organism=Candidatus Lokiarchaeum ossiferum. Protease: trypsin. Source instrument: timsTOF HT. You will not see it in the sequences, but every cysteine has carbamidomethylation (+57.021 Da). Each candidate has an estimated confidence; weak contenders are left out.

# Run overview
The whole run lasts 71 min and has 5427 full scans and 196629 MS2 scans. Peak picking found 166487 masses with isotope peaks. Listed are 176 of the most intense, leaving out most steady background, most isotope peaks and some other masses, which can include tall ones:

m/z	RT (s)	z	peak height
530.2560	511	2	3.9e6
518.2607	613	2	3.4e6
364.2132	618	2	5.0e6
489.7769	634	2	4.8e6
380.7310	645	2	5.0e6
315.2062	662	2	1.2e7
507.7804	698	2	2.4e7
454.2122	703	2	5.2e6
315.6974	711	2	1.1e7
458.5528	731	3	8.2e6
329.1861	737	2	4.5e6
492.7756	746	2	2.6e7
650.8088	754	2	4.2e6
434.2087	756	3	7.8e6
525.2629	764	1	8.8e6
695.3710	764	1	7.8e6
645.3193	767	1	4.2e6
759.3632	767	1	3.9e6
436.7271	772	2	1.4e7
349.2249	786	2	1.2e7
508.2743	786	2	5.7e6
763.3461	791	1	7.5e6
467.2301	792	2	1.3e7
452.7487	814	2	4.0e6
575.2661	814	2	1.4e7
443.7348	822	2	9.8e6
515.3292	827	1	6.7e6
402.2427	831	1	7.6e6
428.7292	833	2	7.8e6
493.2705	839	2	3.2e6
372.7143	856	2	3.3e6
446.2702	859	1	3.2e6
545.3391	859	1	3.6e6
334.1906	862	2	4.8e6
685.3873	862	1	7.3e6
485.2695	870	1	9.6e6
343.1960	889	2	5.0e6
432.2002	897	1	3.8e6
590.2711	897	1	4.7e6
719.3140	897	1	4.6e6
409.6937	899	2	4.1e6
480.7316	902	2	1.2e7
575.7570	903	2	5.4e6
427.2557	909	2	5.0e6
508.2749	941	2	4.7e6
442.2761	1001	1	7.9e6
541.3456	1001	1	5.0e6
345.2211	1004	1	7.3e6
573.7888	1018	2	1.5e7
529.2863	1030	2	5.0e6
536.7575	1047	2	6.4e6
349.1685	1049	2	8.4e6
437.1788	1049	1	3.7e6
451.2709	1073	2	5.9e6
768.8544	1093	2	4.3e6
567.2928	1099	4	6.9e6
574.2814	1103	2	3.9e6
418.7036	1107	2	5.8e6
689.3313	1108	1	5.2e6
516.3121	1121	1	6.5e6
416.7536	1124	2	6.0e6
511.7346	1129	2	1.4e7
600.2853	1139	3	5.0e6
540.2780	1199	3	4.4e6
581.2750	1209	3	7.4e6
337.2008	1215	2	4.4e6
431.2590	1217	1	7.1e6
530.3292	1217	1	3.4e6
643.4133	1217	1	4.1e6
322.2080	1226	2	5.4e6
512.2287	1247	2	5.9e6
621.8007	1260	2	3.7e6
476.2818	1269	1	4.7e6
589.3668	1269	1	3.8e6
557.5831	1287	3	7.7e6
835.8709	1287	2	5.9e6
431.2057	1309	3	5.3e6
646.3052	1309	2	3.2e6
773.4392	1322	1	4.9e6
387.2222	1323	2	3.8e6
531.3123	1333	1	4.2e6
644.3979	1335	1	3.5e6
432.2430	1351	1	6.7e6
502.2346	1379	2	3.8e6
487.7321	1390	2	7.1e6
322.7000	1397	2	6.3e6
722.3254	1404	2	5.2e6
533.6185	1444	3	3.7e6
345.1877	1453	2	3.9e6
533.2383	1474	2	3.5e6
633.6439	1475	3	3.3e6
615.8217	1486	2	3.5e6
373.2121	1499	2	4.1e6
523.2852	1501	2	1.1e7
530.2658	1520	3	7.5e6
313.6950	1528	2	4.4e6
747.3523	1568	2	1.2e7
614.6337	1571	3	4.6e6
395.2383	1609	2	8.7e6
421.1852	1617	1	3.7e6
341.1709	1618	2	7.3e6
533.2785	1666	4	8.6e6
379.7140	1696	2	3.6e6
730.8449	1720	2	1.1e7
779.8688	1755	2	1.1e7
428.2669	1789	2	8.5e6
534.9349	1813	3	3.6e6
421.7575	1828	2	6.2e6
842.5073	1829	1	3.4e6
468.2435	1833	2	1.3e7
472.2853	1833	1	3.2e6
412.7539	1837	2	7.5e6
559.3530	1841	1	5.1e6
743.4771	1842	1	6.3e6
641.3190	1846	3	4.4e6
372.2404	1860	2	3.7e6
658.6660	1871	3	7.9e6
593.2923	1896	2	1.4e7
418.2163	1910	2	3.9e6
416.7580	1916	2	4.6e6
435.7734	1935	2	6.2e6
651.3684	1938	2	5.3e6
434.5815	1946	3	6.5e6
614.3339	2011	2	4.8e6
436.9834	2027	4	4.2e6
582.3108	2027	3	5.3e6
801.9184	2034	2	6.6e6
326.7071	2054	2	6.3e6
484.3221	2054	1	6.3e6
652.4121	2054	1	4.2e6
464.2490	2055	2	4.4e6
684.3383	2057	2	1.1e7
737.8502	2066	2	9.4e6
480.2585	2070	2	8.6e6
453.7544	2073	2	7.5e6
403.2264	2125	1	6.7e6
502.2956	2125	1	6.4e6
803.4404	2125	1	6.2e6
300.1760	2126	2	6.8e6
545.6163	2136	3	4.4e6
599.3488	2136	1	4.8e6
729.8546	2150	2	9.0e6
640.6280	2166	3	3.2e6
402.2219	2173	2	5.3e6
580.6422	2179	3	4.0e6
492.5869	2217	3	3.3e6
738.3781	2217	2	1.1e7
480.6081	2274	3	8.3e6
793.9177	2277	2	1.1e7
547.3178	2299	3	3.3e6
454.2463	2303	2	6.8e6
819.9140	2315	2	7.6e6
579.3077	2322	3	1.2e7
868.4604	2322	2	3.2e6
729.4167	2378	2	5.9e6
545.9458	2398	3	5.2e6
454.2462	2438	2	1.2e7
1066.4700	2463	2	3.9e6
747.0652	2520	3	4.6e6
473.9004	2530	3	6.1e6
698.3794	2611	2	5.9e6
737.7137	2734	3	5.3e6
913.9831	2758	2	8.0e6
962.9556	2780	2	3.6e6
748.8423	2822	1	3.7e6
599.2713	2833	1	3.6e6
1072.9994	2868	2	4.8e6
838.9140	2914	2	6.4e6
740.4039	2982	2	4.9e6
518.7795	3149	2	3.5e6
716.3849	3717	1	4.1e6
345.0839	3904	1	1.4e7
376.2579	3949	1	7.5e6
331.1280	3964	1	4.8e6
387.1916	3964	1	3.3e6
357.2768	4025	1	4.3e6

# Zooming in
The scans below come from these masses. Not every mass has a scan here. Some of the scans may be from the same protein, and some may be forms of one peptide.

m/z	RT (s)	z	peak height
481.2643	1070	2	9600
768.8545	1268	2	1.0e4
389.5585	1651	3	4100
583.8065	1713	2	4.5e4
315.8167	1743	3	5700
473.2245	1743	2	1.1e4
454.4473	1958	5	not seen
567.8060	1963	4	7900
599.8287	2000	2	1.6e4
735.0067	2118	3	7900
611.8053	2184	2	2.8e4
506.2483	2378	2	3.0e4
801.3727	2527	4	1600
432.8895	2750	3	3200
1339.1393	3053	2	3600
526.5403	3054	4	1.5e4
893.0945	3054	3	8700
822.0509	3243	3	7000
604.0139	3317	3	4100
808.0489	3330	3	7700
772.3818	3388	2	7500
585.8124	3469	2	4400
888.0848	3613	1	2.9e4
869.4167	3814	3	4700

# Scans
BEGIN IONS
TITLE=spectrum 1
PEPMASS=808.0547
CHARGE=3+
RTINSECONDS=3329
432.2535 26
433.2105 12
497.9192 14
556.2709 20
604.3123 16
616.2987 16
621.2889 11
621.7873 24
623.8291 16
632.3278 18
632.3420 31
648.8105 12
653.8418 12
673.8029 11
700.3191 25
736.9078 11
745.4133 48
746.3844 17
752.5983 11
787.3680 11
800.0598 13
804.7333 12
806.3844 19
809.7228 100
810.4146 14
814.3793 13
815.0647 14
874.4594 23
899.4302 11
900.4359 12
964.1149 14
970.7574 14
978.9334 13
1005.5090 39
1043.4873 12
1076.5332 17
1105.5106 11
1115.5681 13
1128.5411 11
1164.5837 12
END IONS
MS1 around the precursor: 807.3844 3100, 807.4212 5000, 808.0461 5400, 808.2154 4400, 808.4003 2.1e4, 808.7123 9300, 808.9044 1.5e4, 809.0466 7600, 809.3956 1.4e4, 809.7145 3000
Best match: SLHETSMIAASMSAMEIEATGVR, 90%
Protein: ADP-dependent ribose-1-phosphate kinase (NEF87_001482, A0ABY6HNW8)
Annotation: 432.2535 [y4+], 433.2105 [internal TSMI], 621.2889 [b12-H2O++], 632.3420 [y6+], 673.8029 [b13++], 700.3191 [b14-H2O++], 745.4133 [y7+], 874.4594 [y8+], 899.4302 [b8+], 900.4359 [b8+ 13C], 1005.5090 [y9+], 1076.5332 [y10+], 1128.5411 [b11+]

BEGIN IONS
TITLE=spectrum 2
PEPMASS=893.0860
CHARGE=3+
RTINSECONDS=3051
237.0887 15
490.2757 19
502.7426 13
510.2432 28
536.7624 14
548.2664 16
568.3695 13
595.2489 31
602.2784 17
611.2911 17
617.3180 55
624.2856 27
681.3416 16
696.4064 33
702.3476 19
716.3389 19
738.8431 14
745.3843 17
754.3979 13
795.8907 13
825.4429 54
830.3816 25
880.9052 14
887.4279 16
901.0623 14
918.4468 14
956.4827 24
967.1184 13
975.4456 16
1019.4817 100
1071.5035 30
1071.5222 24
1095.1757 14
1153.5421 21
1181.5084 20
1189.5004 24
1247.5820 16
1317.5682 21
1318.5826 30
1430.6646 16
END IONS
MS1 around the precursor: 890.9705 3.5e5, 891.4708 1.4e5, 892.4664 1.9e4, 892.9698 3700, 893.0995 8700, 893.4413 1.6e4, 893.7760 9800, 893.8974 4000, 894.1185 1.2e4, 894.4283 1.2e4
Best match: GRLYPDTDTPMIDMDMEEIHGLK, 90%
Protein: Glutamyl-tRNA(Gln) amidotransferase subunit E (gatE, A0ABY6HRA0)
Annotation: 490.2757 [b4+], 510.2432 [b9++], 624.2856 [b11++], 696.4064 [y6+], 702.3476 [b6+], 825.4429 [y7+], 918.4468 [b8+], 956.4827 [y8+], 1019.4817 [b9+], 1071.5222 [y9+], 1247.5820 [b11+], 1317.5682 [y11+], 1318.5826 [y11+ 13C], 1430.6646 [y12+]

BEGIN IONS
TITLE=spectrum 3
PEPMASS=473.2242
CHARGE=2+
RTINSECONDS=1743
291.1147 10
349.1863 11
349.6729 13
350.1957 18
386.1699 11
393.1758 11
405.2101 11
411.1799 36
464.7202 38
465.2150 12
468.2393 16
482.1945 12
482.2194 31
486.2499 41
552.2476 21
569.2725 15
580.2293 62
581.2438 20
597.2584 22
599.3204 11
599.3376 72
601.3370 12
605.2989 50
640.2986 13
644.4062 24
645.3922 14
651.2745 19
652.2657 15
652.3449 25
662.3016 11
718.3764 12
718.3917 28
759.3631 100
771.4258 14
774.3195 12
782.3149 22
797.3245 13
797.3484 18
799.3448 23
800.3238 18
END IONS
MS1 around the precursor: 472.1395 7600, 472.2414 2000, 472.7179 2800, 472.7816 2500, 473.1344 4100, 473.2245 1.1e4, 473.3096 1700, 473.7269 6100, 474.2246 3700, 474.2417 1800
Best match: WCIHAMK, 99%
Protein: Glutamyl-tRNA(Gln) amidotransferase subunit E (gatE, A0ABY6HRA0)
Annotation: 349.1863 [y3+], 411.1799 [internal CIH], 464.7202 [parent-NH3++], 468.2393 [y4-H2O+], 482.2194 [internal CIHA], 486.2499 [y4+], 597.2584 [b4+], 599.3376 [y5+], 759.3631 [y6+], 799.3448 [b6+]

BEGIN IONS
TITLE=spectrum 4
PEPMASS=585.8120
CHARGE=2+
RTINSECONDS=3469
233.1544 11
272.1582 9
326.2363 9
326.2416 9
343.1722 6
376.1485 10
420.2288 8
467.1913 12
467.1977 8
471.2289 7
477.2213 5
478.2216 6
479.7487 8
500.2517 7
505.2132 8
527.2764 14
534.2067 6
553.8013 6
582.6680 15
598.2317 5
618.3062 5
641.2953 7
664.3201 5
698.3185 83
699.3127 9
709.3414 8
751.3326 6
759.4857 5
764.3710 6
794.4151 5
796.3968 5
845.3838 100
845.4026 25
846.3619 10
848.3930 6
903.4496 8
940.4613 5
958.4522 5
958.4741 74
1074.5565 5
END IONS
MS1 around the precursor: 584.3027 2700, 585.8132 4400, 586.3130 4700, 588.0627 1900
Best match: VLIFGDFMTK, 90%
Protein: Orotate phosphoribosyltransferase (pyrE, A0ABY6HY59)
Annotation: 326.2416 [b3+], 467.1913 [internal FGDF], 471.2289 [y8-NH3++], 527.2764 [y9-H2O++], 641.2953 [y5+], 698.3185 [y6+], 845.3838 [y7+], 940.4613 [y8-H2O+], 958.4741 [y8+]

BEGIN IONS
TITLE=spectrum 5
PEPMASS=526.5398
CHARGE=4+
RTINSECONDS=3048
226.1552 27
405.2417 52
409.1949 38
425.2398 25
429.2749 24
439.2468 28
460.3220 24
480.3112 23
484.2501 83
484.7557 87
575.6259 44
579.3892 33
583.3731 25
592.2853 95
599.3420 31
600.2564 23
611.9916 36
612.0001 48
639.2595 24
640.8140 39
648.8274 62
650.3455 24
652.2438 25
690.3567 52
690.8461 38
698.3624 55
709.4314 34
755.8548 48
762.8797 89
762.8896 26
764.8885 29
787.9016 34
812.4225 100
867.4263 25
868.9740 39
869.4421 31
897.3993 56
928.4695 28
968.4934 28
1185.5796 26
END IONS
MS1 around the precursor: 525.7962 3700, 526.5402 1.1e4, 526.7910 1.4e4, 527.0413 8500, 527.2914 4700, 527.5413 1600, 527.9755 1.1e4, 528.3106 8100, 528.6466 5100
Best match: LGVPLVEVITDHRDVDTPK, 90%
Protein: Glutamyl-tRNA(Gln) amidotransferase subunit E (gatE, A0ABY6HRA0)
Annotation: 226.1552 [y2-H2O+], 409.1949 [internal DHR], 480.3112 [b5+], 484.2501 [y8++], 484.7557 [y8++ 13C], 579.3892 [b6+], 592.2853 [y10++], 611.9916 [y16+++], 648.8274 [y11++], 698.3624 [y12++], 762.8896 [y13++], 812.4225 [y14++], 868.9740 [y15++]

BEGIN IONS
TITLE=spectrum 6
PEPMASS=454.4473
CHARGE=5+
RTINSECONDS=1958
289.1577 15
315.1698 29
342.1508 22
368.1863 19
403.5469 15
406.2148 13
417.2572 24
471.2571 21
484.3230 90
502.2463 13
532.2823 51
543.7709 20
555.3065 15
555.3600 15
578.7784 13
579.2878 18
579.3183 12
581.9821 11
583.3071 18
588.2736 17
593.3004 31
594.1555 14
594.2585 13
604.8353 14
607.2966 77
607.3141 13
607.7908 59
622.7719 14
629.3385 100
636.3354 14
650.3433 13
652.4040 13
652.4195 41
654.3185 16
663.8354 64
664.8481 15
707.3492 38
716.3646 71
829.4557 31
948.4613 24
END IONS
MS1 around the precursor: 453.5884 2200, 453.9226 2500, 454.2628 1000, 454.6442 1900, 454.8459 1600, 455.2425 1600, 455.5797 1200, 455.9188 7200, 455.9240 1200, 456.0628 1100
Best match: LGFHAGLEVHHQIISPDNRK, 90%
Protein: Glutamyl-tRNA(Gln) amidotransferase subunit E (gatE, A0ABY6HRA0)
Annotation: 315.1698 [y5++], 417.2572 [y3+], 532.2823 [y4+], 555.3065 [a6+], 583.3071 [b6+], 629.3385 [y5+], 663.8354 [b12++], 716.3646 [y6+], 829.4557 [y7+]

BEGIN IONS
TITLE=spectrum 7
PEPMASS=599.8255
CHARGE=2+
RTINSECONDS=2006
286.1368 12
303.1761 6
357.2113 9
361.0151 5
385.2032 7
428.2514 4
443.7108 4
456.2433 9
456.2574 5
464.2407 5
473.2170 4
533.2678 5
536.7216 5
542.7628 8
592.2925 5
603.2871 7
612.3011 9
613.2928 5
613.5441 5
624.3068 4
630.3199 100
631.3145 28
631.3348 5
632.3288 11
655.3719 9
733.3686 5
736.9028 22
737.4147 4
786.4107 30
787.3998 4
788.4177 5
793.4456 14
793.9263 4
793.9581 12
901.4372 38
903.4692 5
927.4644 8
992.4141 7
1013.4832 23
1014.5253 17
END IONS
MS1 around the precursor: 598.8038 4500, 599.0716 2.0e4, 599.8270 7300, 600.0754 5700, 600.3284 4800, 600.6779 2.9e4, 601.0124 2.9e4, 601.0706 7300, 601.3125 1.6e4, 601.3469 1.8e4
Best match: IALDGVPQETR, 99%
Protein: Glutamyl-tRNA(Gln) amidotransferase subunit E (gatE, A0ABY6HRA0)
Annotation: 533.2678 [y4+], 613.2928 [y5-NH3+], 630.3199 [y5+], 786.4107 [y7+], 901.4372 [y8+], 1014.5253 [y9+]

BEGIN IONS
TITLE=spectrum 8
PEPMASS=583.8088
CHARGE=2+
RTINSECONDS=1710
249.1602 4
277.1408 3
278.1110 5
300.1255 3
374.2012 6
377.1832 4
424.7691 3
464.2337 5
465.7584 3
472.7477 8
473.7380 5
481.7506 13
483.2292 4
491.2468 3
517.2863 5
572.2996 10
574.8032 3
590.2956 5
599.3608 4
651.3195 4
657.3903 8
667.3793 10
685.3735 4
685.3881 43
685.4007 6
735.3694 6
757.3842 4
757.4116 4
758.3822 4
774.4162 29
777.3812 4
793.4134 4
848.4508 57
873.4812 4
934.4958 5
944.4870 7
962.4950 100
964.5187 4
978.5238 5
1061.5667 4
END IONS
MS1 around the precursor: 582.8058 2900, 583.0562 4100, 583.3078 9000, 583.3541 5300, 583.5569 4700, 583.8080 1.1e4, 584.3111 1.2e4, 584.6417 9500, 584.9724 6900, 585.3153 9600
Best match: STGKPTLYNVS, 99%
Annotation: 278.1110 [internal YN], 374.2012 [b4+], 377.1832 [internal YNV], 472.7477 [b9-H2O++], 481.7506 [b9++], 572.2996 [b6+], 574.8032 [parent-H2O++], 657.3903 [a7+], 667.3793 [b7-H2O+], 685.3881 [b7+], 793.4134 [y7+], 848.4508 [b8+], 934.4958 [a9+], 944.4870 [b9-H2O+], 962.4950 [b9+], 978.5238 [y9+], 1061.5667 [b10+]

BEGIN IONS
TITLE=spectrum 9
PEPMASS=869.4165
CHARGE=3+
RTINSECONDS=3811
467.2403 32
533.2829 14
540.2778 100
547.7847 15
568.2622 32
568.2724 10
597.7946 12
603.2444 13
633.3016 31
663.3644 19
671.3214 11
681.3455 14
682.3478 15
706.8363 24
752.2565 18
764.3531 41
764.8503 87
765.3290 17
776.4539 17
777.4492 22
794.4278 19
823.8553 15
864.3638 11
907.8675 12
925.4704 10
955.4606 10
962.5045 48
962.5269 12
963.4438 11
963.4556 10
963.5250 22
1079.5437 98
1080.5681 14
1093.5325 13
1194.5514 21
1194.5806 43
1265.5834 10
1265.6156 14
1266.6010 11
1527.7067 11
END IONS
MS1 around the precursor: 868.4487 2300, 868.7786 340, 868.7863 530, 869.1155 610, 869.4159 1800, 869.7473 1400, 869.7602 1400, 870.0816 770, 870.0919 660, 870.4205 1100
Best match: YFRPVLGEMGDFDPGMLIEYEK, 99%
Protein: Glutamyl-tRNA(Gln) amidotransferase subunit E (gatE, A0ABY6HRA0)
Annotation: 467.2403 [b3+], 540.2778 [y9++], 568.2622 [y4+], 597.7946 [y10++], 633.3016 [b11++], 663.3644 [b5+], 671.3214 [y11++], 681.3455 [y5+], 706.8363 [b12++], 764.3531 [b13++], 776.4539 [b6+], 794.4278 [y6+], 925.4704 [y7+], 962.5045 [b8+], 963.4438 [y17-H2O++], 963.4556 [b17++], 1079.5437 [y9+], 1093.5325 [b9+], 1194.5806 [y10+], 1265.5834 [b11+], 1527.7067 [b13+]

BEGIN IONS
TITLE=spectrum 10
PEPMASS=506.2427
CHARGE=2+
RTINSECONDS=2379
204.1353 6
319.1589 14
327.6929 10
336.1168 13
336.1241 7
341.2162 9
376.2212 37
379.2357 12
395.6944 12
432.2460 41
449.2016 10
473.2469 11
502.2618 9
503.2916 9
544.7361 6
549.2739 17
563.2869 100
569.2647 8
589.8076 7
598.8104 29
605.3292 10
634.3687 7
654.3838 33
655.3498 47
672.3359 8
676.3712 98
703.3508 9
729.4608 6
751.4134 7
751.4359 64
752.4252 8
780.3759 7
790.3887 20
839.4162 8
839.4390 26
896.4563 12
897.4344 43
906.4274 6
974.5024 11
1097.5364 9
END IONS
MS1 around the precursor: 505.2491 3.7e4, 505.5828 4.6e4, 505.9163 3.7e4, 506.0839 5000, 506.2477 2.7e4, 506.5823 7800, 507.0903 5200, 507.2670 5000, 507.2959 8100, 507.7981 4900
Best match: DGYLMLDGK, 99%
Protein: Glutamyl-tRNA(Gln) amidotransferase subunit E (gatE, A0ABY6HRA0)
Annotation: 204.1353 [y2+], 319.1589 [y3+], 336.1168 [b3+], 432.2460 [y4+], 449.2016 [b4+], 473.2469 [internal LMLD], 563.2869 [y5+], 676.3712 [y6+], 839.4390 [y7+], 896.4563 [y8+]

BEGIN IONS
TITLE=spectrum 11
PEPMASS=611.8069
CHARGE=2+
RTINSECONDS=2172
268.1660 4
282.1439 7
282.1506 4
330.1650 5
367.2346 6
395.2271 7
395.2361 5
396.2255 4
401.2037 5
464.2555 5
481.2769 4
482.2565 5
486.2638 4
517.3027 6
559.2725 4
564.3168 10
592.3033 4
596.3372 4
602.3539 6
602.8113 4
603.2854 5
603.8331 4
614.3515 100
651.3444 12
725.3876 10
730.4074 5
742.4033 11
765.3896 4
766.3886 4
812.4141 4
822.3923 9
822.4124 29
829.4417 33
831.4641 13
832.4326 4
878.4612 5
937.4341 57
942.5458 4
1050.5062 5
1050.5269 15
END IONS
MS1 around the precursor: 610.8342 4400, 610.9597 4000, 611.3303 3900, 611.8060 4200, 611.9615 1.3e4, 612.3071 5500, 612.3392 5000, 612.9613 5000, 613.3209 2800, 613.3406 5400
Best match: ATLDGNSEFLR, 99%
Protein: Glutamyl-tRNA(Gln) amidotransferase subunit E (gatE, A0ABY6HRA0)
Annotation: 268.1660 [b3-H2O+], 330.1650 [internal TLD], 401.2037 [b4+], 564.3168 [y4+], 602.8113 [parent-H2O++], 603.2854 [parent-NH3++], 651.3444 [y5+], 765.3896 [y6+], 822.4124 [y7+], 937.4341 [y8+], 1050.5269 [y9+]

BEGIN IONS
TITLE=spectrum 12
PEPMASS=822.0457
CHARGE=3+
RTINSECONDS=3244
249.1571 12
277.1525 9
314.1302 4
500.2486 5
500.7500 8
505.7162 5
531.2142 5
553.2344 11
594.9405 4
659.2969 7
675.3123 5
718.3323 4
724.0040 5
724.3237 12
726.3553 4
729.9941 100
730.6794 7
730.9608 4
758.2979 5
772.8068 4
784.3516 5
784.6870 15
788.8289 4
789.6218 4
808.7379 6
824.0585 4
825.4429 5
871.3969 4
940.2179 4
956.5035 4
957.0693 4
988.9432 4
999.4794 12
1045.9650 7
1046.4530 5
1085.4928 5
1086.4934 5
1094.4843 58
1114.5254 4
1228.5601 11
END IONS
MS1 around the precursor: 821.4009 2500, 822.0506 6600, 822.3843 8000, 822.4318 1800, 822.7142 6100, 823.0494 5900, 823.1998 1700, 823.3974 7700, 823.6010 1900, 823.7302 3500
Against scan 2, this peptide measures about 213.12 Da lighter. The peaks in common include that scan's y7+ and y8+. Shifted by that mass: scan 2's b4+ to 277.1525 (b2+ here).
Best match: LYPDTDTPMIDMDMEEIHGLK, 70%; alternatively none of these, 30%
Protein: Glutamyl-tRNA(Gln) amidotransferase subunit E (gatE, A0ABY6HRA0), if the peptide is right
Annotation: 249.1571 [a2+], 277.1525 [b2+], 659.2969 [y11++], 729.9941 [y19+++], 784.3516 [y20+++], 784.6870 [y20+++ 13C], 825.4429 [y7+], 871.3969 [y15-H2O++], 956.5035 [y8+], 1045.9650 [y18++], 1085.4928 [y19-H2O++], 1094.4843 [y19++]

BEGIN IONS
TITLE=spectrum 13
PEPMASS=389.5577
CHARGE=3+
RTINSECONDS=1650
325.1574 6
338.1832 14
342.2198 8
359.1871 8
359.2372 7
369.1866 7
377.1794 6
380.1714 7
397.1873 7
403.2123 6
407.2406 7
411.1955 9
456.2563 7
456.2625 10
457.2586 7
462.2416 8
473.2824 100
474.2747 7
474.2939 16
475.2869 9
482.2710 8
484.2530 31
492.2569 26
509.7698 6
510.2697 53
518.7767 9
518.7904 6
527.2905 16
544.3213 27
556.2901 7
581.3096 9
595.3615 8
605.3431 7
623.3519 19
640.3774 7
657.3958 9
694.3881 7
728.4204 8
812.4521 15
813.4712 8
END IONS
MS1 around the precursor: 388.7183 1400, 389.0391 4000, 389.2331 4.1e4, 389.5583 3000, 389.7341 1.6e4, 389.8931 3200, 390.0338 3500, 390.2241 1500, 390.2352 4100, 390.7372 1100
Best match: ISHTALANAIR, 99%
Protein: Large ribosomal subunit protein eL34 (rpl34e, A0ABY6HPX8)
Annotation: 338.1832 [b3+], 342.2198 [y3-NH3+], 359.2372 [y3+], 456.2563 [y4-NH3+], 473.2824 [y4+], 482.2710 [a5+], 492.2569 [b5-H2O+], 510.2697 [b5+], 518.7767 [y10-NH3++], 527.2905 [y10++], 544.3213 [y5+], 605.3431 [b6-H2O+], 623.3519 [b6+], 640.3774 [y6-NH3+], 657.3958 [y6+], 694.3881 [b7+], 812.4521 [y8-NH3+]

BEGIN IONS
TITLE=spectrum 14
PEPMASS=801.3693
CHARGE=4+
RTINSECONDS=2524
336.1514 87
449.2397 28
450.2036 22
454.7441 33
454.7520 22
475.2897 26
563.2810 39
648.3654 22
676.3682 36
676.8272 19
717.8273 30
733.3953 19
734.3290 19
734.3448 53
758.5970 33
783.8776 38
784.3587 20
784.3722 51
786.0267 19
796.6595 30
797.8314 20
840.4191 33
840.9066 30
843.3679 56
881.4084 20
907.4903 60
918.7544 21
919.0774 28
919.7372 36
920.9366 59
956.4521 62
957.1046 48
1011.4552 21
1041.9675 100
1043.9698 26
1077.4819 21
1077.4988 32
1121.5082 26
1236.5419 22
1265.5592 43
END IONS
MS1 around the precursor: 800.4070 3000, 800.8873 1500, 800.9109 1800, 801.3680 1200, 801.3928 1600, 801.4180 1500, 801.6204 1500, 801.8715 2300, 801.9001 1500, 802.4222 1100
Best match: TAYIGGIGNDSAGDACLVDMQNHHVDTSGVK, 90%
Protein: ADP-dependent ribose-1-phosphate kinase (NEF87_001482, A0ABY6HNW8)
Annotation: 336.1514 [b3+], 449.2397 [b4+], 563.2810 [b6+], 676.3682 [b7+], 676.8272 [y12++], 733.3953 [b8+], 734.3290 [y13++], 783.8776 [y14++], 784.3722 [y14++ 13C], 786.0267 [y22+++], 840.4191 [y15++], 918.7544 [y27+++], 956.4521 [y28+++], 1041.9675 [y19++], 1077.4819 [y20++]

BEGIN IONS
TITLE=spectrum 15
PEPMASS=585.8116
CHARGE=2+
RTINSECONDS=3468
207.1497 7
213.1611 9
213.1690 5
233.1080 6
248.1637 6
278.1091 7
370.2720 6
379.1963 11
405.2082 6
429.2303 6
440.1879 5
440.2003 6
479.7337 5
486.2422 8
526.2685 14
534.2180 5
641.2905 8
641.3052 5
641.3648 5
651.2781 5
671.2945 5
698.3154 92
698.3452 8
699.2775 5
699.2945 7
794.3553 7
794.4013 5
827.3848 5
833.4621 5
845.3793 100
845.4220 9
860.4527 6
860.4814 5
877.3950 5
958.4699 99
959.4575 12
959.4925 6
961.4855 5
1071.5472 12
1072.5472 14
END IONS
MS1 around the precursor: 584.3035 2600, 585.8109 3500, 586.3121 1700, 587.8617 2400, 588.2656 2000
Same precursor as scan 4 and at about the same time. Recurring here: that scan's y5+, y6+, y7+ and y8+.
Best match: VLIFGDFMTK, 99%
Protein: Orotate phosphoribosyltransferase (pyrE, A0ABY6HY59)
Annotation: 213.1611 [b2+], 248.1637 [y2+], 379.1963 [y3+], 479.7337 [y8++], 526.2685 [y4+], 641.2905 [y5+], 698.3154 [y6+], 827.3848 [y7-H2O+], 845.3793 [y7+], 958.4699 [y8+], 1071.5472 [y9+], 1072.5472 [y9+ 13C]

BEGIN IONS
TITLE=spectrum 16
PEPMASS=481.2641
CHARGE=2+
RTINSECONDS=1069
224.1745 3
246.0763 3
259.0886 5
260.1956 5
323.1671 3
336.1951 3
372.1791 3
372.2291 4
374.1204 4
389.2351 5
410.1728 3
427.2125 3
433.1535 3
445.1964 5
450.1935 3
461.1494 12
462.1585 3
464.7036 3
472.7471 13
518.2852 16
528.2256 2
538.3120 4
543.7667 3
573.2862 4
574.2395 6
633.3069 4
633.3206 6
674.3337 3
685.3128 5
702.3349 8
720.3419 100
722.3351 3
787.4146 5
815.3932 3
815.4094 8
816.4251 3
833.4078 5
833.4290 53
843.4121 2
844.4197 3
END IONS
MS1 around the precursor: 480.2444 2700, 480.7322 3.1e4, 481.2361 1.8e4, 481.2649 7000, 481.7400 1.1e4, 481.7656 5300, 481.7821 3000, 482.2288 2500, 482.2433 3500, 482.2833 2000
Best match: KISDEELK, 99%
Protein: Glutamyl-tRNA(Gln) amidotransferase subunit E (gatE, A0ABY6HRA0)
Annotation: 224.1745 [b2-H2O+], 260.1956 [y2+], 374.1204 [internal DEE], 389.2351 [y3+], 427.2125 [b4-NH3+], 461.1494 [internal SDEE], 472.7471 [parent-NH3++], 518.2852 [y4+], 573.2862 [b5+], 633.3069 [y5+], 674.3337 [a6+], 685.3128 [b6-NH3+], 702.3349 [b6+], 720.3419 [y6+], 787.4146 [a7+], 815.4094 [b7+], 833.4290 [y7+]

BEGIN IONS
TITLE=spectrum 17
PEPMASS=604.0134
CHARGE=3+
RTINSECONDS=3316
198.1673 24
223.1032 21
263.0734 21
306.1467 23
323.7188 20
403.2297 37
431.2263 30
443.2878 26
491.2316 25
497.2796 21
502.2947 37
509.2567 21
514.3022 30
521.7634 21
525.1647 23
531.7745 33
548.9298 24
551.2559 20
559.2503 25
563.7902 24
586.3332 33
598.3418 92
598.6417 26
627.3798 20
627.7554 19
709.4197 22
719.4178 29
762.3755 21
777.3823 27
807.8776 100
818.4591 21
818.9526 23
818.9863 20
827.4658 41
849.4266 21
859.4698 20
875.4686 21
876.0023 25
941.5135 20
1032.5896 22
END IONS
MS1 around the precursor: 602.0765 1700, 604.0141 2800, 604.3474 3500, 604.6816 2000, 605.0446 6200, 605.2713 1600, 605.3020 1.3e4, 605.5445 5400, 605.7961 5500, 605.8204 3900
Best match: RAFTFLESTLISLRR, 60%; alternatively none of these, 40%
Protein: Glutamyl-tRNA(Gln) amidotransferase subunit E (gatE, A0ABY6HRA0), if the peptide is right
Annotation: 514.3022 [y4-NH3+], 598.3418 [parent-NH3+++], 709.4197 [y12-H2O++], 818.4591 [b14++], 818.9526 [y14-NH3++], 827.4658 [y14++]

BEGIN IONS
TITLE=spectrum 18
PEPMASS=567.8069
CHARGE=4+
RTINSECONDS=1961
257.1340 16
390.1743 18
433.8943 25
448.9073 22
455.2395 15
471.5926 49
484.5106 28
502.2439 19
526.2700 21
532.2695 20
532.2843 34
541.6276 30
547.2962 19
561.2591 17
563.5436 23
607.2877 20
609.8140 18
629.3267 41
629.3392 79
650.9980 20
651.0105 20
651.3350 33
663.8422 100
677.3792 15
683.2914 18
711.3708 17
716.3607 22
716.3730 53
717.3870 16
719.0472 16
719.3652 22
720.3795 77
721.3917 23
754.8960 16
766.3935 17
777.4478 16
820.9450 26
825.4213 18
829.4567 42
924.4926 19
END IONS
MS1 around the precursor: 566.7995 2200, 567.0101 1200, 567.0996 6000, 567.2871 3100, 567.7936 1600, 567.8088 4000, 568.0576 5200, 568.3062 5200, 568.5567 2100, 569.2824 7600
The same neutral mass as scan 6, at another charge and at about the same time. The peaks in common include that scan's b12++, y4+, y5+, y6+ and y7+.
Best match: LGFHAGLEVHHQIISPDNRK, 99%
Protein: Glutamyl-tRNA(Gln) amidotransferase subunit E (gatE, A0ABY6HRA0)
Annotation: 448.9073 [y11+++], 455.2395 [b4+], 526.2700 [b5+], 532.2843 [y4+], 547.2962 [b15+++], 563.5436 [parent-NH3++++], 629.3392 [y5+], 651.0105 [y17+++], 663.8422 [b12++], 711.3708 [b13-H2O++], 716.3730 [y6+], 719.0472 [y19+++], 720.3795 [b13++], 825.4213 [b8+], 829.4567 [y7+], 924.4926 [b9+]

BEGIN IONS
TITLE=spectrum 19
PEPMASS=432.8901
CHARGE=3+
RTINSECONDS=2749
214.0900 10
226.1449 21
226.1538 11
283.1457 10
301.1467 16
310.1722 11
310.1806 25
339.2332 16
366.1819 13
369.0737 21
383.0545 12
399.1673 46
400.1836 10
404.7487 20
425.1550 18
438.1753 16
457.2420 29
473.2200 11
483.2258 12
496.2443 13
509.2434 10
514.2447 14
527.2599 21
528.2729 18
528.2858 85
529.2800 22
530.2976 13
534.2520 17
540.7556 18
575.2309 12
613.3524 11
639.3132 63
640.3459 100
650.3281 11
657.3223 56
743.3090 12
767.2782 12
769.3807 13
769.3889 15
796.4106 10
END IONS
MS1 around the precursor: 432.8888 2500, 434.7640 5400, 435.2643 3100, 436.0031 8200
Best match: KPWDIEAFYK, 99%
Protein: Glutamyl-tRNA(Gln) amidotransferase subunit E (gatE, A0ABY6HRA0)
Annotation: 226.1538 [b2+], 310.1722 [y2+], 399.1673 [internal PWD], 457.2420 [y3+], 509.2434 [b4-H2O+], 527.2599 [b4+], 528.2858 [y4+], 639.3132 [y5-H2O+], 640.3459 [b5+], 657.3223 [y5+], 769.3889 [b6+]

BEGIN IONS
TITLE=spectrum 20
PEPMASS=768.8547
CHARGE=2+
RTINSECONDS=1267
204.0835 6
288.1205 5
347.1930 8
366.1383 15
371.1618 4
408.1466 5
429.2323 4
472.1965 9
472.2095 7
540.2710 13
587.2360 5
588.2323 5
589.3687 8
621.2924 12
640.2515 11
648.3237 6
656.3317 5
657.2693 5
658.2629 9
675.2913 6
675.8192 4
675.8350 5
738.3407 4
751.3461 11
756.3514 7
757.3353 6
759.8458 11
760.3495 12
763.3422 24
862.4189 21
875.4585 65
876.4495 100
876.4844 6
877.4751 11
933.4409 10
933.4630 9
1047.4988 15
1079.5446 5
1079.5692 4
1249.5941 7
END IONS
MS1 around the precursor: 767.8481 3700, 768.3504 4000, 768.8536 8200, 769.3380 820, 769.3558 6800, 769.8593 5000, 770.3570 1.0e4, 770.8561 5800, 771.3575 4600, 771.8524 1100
Best match: GETTTNAVDAETAEK, 75%; alternatively none of these, 25%
Annotation: 288.1205 [b3+], 347.1930 [y3+], 371.1618 [b4-H2O+], 472.2095 [b5-H2O+], 587.2360 [b6-NH3+], 648.3237 [y6+], 658.2629 [b7-NH3+], 675.2913 [b7+], 675.8192 [y13++], 756.3514 [b8-H2O+], 757.3353 [b8-NH3+], 759.8458 [parent-H2O++], 760.3495 [parent-NH3++], 763.3422 [y7+], 862.4189 [y8+], 933.4630 [y9+], 1047.4988 [y10+], 1249.5941 [y12+]

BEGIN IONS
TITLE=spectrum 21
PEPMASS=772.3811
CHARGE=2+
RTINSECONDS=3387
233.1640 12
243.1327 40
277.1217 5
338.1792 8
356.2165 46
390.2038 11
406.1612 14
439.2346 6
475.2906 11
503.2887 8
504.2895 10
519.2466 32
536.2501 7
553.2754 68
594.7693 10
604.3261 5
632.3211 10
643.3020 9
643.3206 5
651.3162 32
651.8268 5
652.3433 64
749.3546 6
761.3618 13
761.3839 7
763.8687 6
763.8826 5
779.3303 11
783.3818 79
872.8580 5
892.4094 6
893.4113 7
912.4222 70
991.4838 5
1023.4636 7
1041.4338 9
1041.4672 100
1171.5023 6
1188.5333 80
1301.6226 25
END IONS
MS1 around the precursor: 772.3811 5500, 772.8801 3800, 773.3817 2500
Best match: LEIFEEMVNTYR, 99%
Protein: Glutamyl-tRNA(Gln) amidotransferase subunit E (gatE, A0ABY6HRA0)
Annotation: 243.1327 [b2+], 338.1792 [y2+], 356.2165 [b3+], 390.2038 [internal EIF], 406.1612 [internal FEE], 439.2346 [y3+], 475.2906 [a4+], 503.2887 [b4+], 519.2466 [internal EIFE], 536.2501 [y4-NH3+], 553.2754 [y4+], 594.7693 [y9++], 632.3211 [b5+], 651.3162 [y10++], 652.3433 [y5+], 761.3618 [b6+], 763.8687 [parent-NH3++], 783.3818 [y6+], 892.4094 [b7+], 893.4113 [b7+ 13C], 912.4222 [y7+], 991.4838 [b8+], 1023.4636 [y8-H2O+], 1041.4672 [y8+], 1171.5023 [y9-NH3+], 1188.5333 [y9+], 1301.6226 [y10+]

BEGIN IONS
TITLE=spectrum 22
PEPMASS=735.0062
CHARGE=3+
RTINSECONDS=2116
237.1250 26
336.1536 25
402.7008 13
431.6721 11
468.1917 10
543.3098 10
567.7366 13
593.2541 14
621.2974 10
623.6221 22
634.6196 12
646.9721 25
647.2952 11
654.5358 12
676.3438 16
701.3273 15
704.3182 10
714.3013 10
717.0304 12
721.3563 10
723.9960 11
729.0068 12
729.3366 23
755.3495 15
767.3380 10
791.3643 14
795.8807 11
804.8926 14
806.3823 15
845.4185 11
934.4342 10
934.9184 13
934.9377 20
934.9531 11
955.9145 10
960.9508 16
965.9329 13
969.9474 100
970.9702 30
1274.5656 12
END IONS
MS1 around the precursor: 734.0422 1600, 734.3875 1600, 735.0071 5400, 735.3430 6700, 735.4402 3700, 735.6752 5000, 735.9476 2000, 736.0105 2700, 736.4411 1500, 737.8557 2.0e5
Best match: no reliable match

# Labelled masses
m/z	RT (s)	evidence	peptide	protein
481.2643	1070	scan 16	KISDEELK	gatE
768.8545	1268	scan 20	GETTTNAVDAETAEK (uncertain)	-
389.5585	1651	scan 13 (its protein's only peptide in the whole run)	ISHTALANAIR	rpl34e (rests on one peptide)
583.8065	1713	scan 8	STGKPTLYNVS	-
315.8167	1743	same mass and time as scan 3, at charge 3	WCIHAMK	gatE
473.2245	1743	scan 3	WCIHAMK	gatE
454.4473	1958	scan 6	LGFHAGLEVHHQIISPDNRK	gatE
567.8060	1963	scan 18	LGFHAGLEVHHQIISPDNRK	gatE
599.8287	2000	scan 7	IALDGVPQETR	gatE
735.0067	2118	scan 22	unknown	-
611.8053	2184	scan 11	ATLDGNSEFLR	gatE
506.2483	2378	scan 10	DGYLMLDGK	gatE
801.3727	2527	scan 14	TAYIGGIGNDSAGDACLVDMQNHHVDTSGVK	ADP-dependent ribose-1-phosphate kinase (A0ABY6HNW8)
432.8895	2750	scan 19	KPWDIEAFYK	gatE
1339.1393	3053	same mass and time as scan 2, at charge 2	GRLYPDTDTPMIDMDMEEIHGLK	gatE
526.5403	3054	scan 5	LGVPLVEVITDHRDVDTPK	gatE
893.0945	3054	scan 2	GRLYPDTDTPMIDMDMEEIHGLK	gatE
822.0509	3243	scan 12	LYPDTDTPMIDMDMEEIHGLK (uncertain)	gatE, if the peptide is right
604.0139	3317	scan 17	RAFTFLESTLISLRR (uncertain)	gatE, if the peptide is right
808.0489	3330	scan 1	SLHETSMIAASMSAMEIEATGVR	ADP-dependent ribose-1-phosphate kinase (A0ABY6HNW8)
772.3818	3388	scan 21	LEIFEEMVNTYR	gatE
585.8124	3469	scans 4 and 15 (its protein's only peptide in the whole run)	VLIFGDFMTK	pyrE (rests on one peptide)
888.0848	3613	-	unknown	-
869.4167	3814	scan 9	YFRPVLGEMGDFDPGMLIEYEK	gatE

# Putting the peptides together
- Scans 1 and 14: 2 peptides of ADP-dependent ribose-1-phosphate kinase (NEF87_001482, A0ABY6HNW8). These scans cover residues 78-108 and 293-315 of its 341 residues.
- Scans 2, 3, 5, 6, 7, 9, 10, 11, 16, 18, 19 and 21: 11 peptides of Glutamyl-tRNA(Gln) amidotransferase subunit E (gatE, A0ABY6HRA0). These scans cover residues 12-31, 54-75, 150-158, 191-209, 408-414, 422-432, 434-444, 450-472, 478-487, 506-517 and 592-599 of its 664 residues. Scans 12 and 17 may belong here too.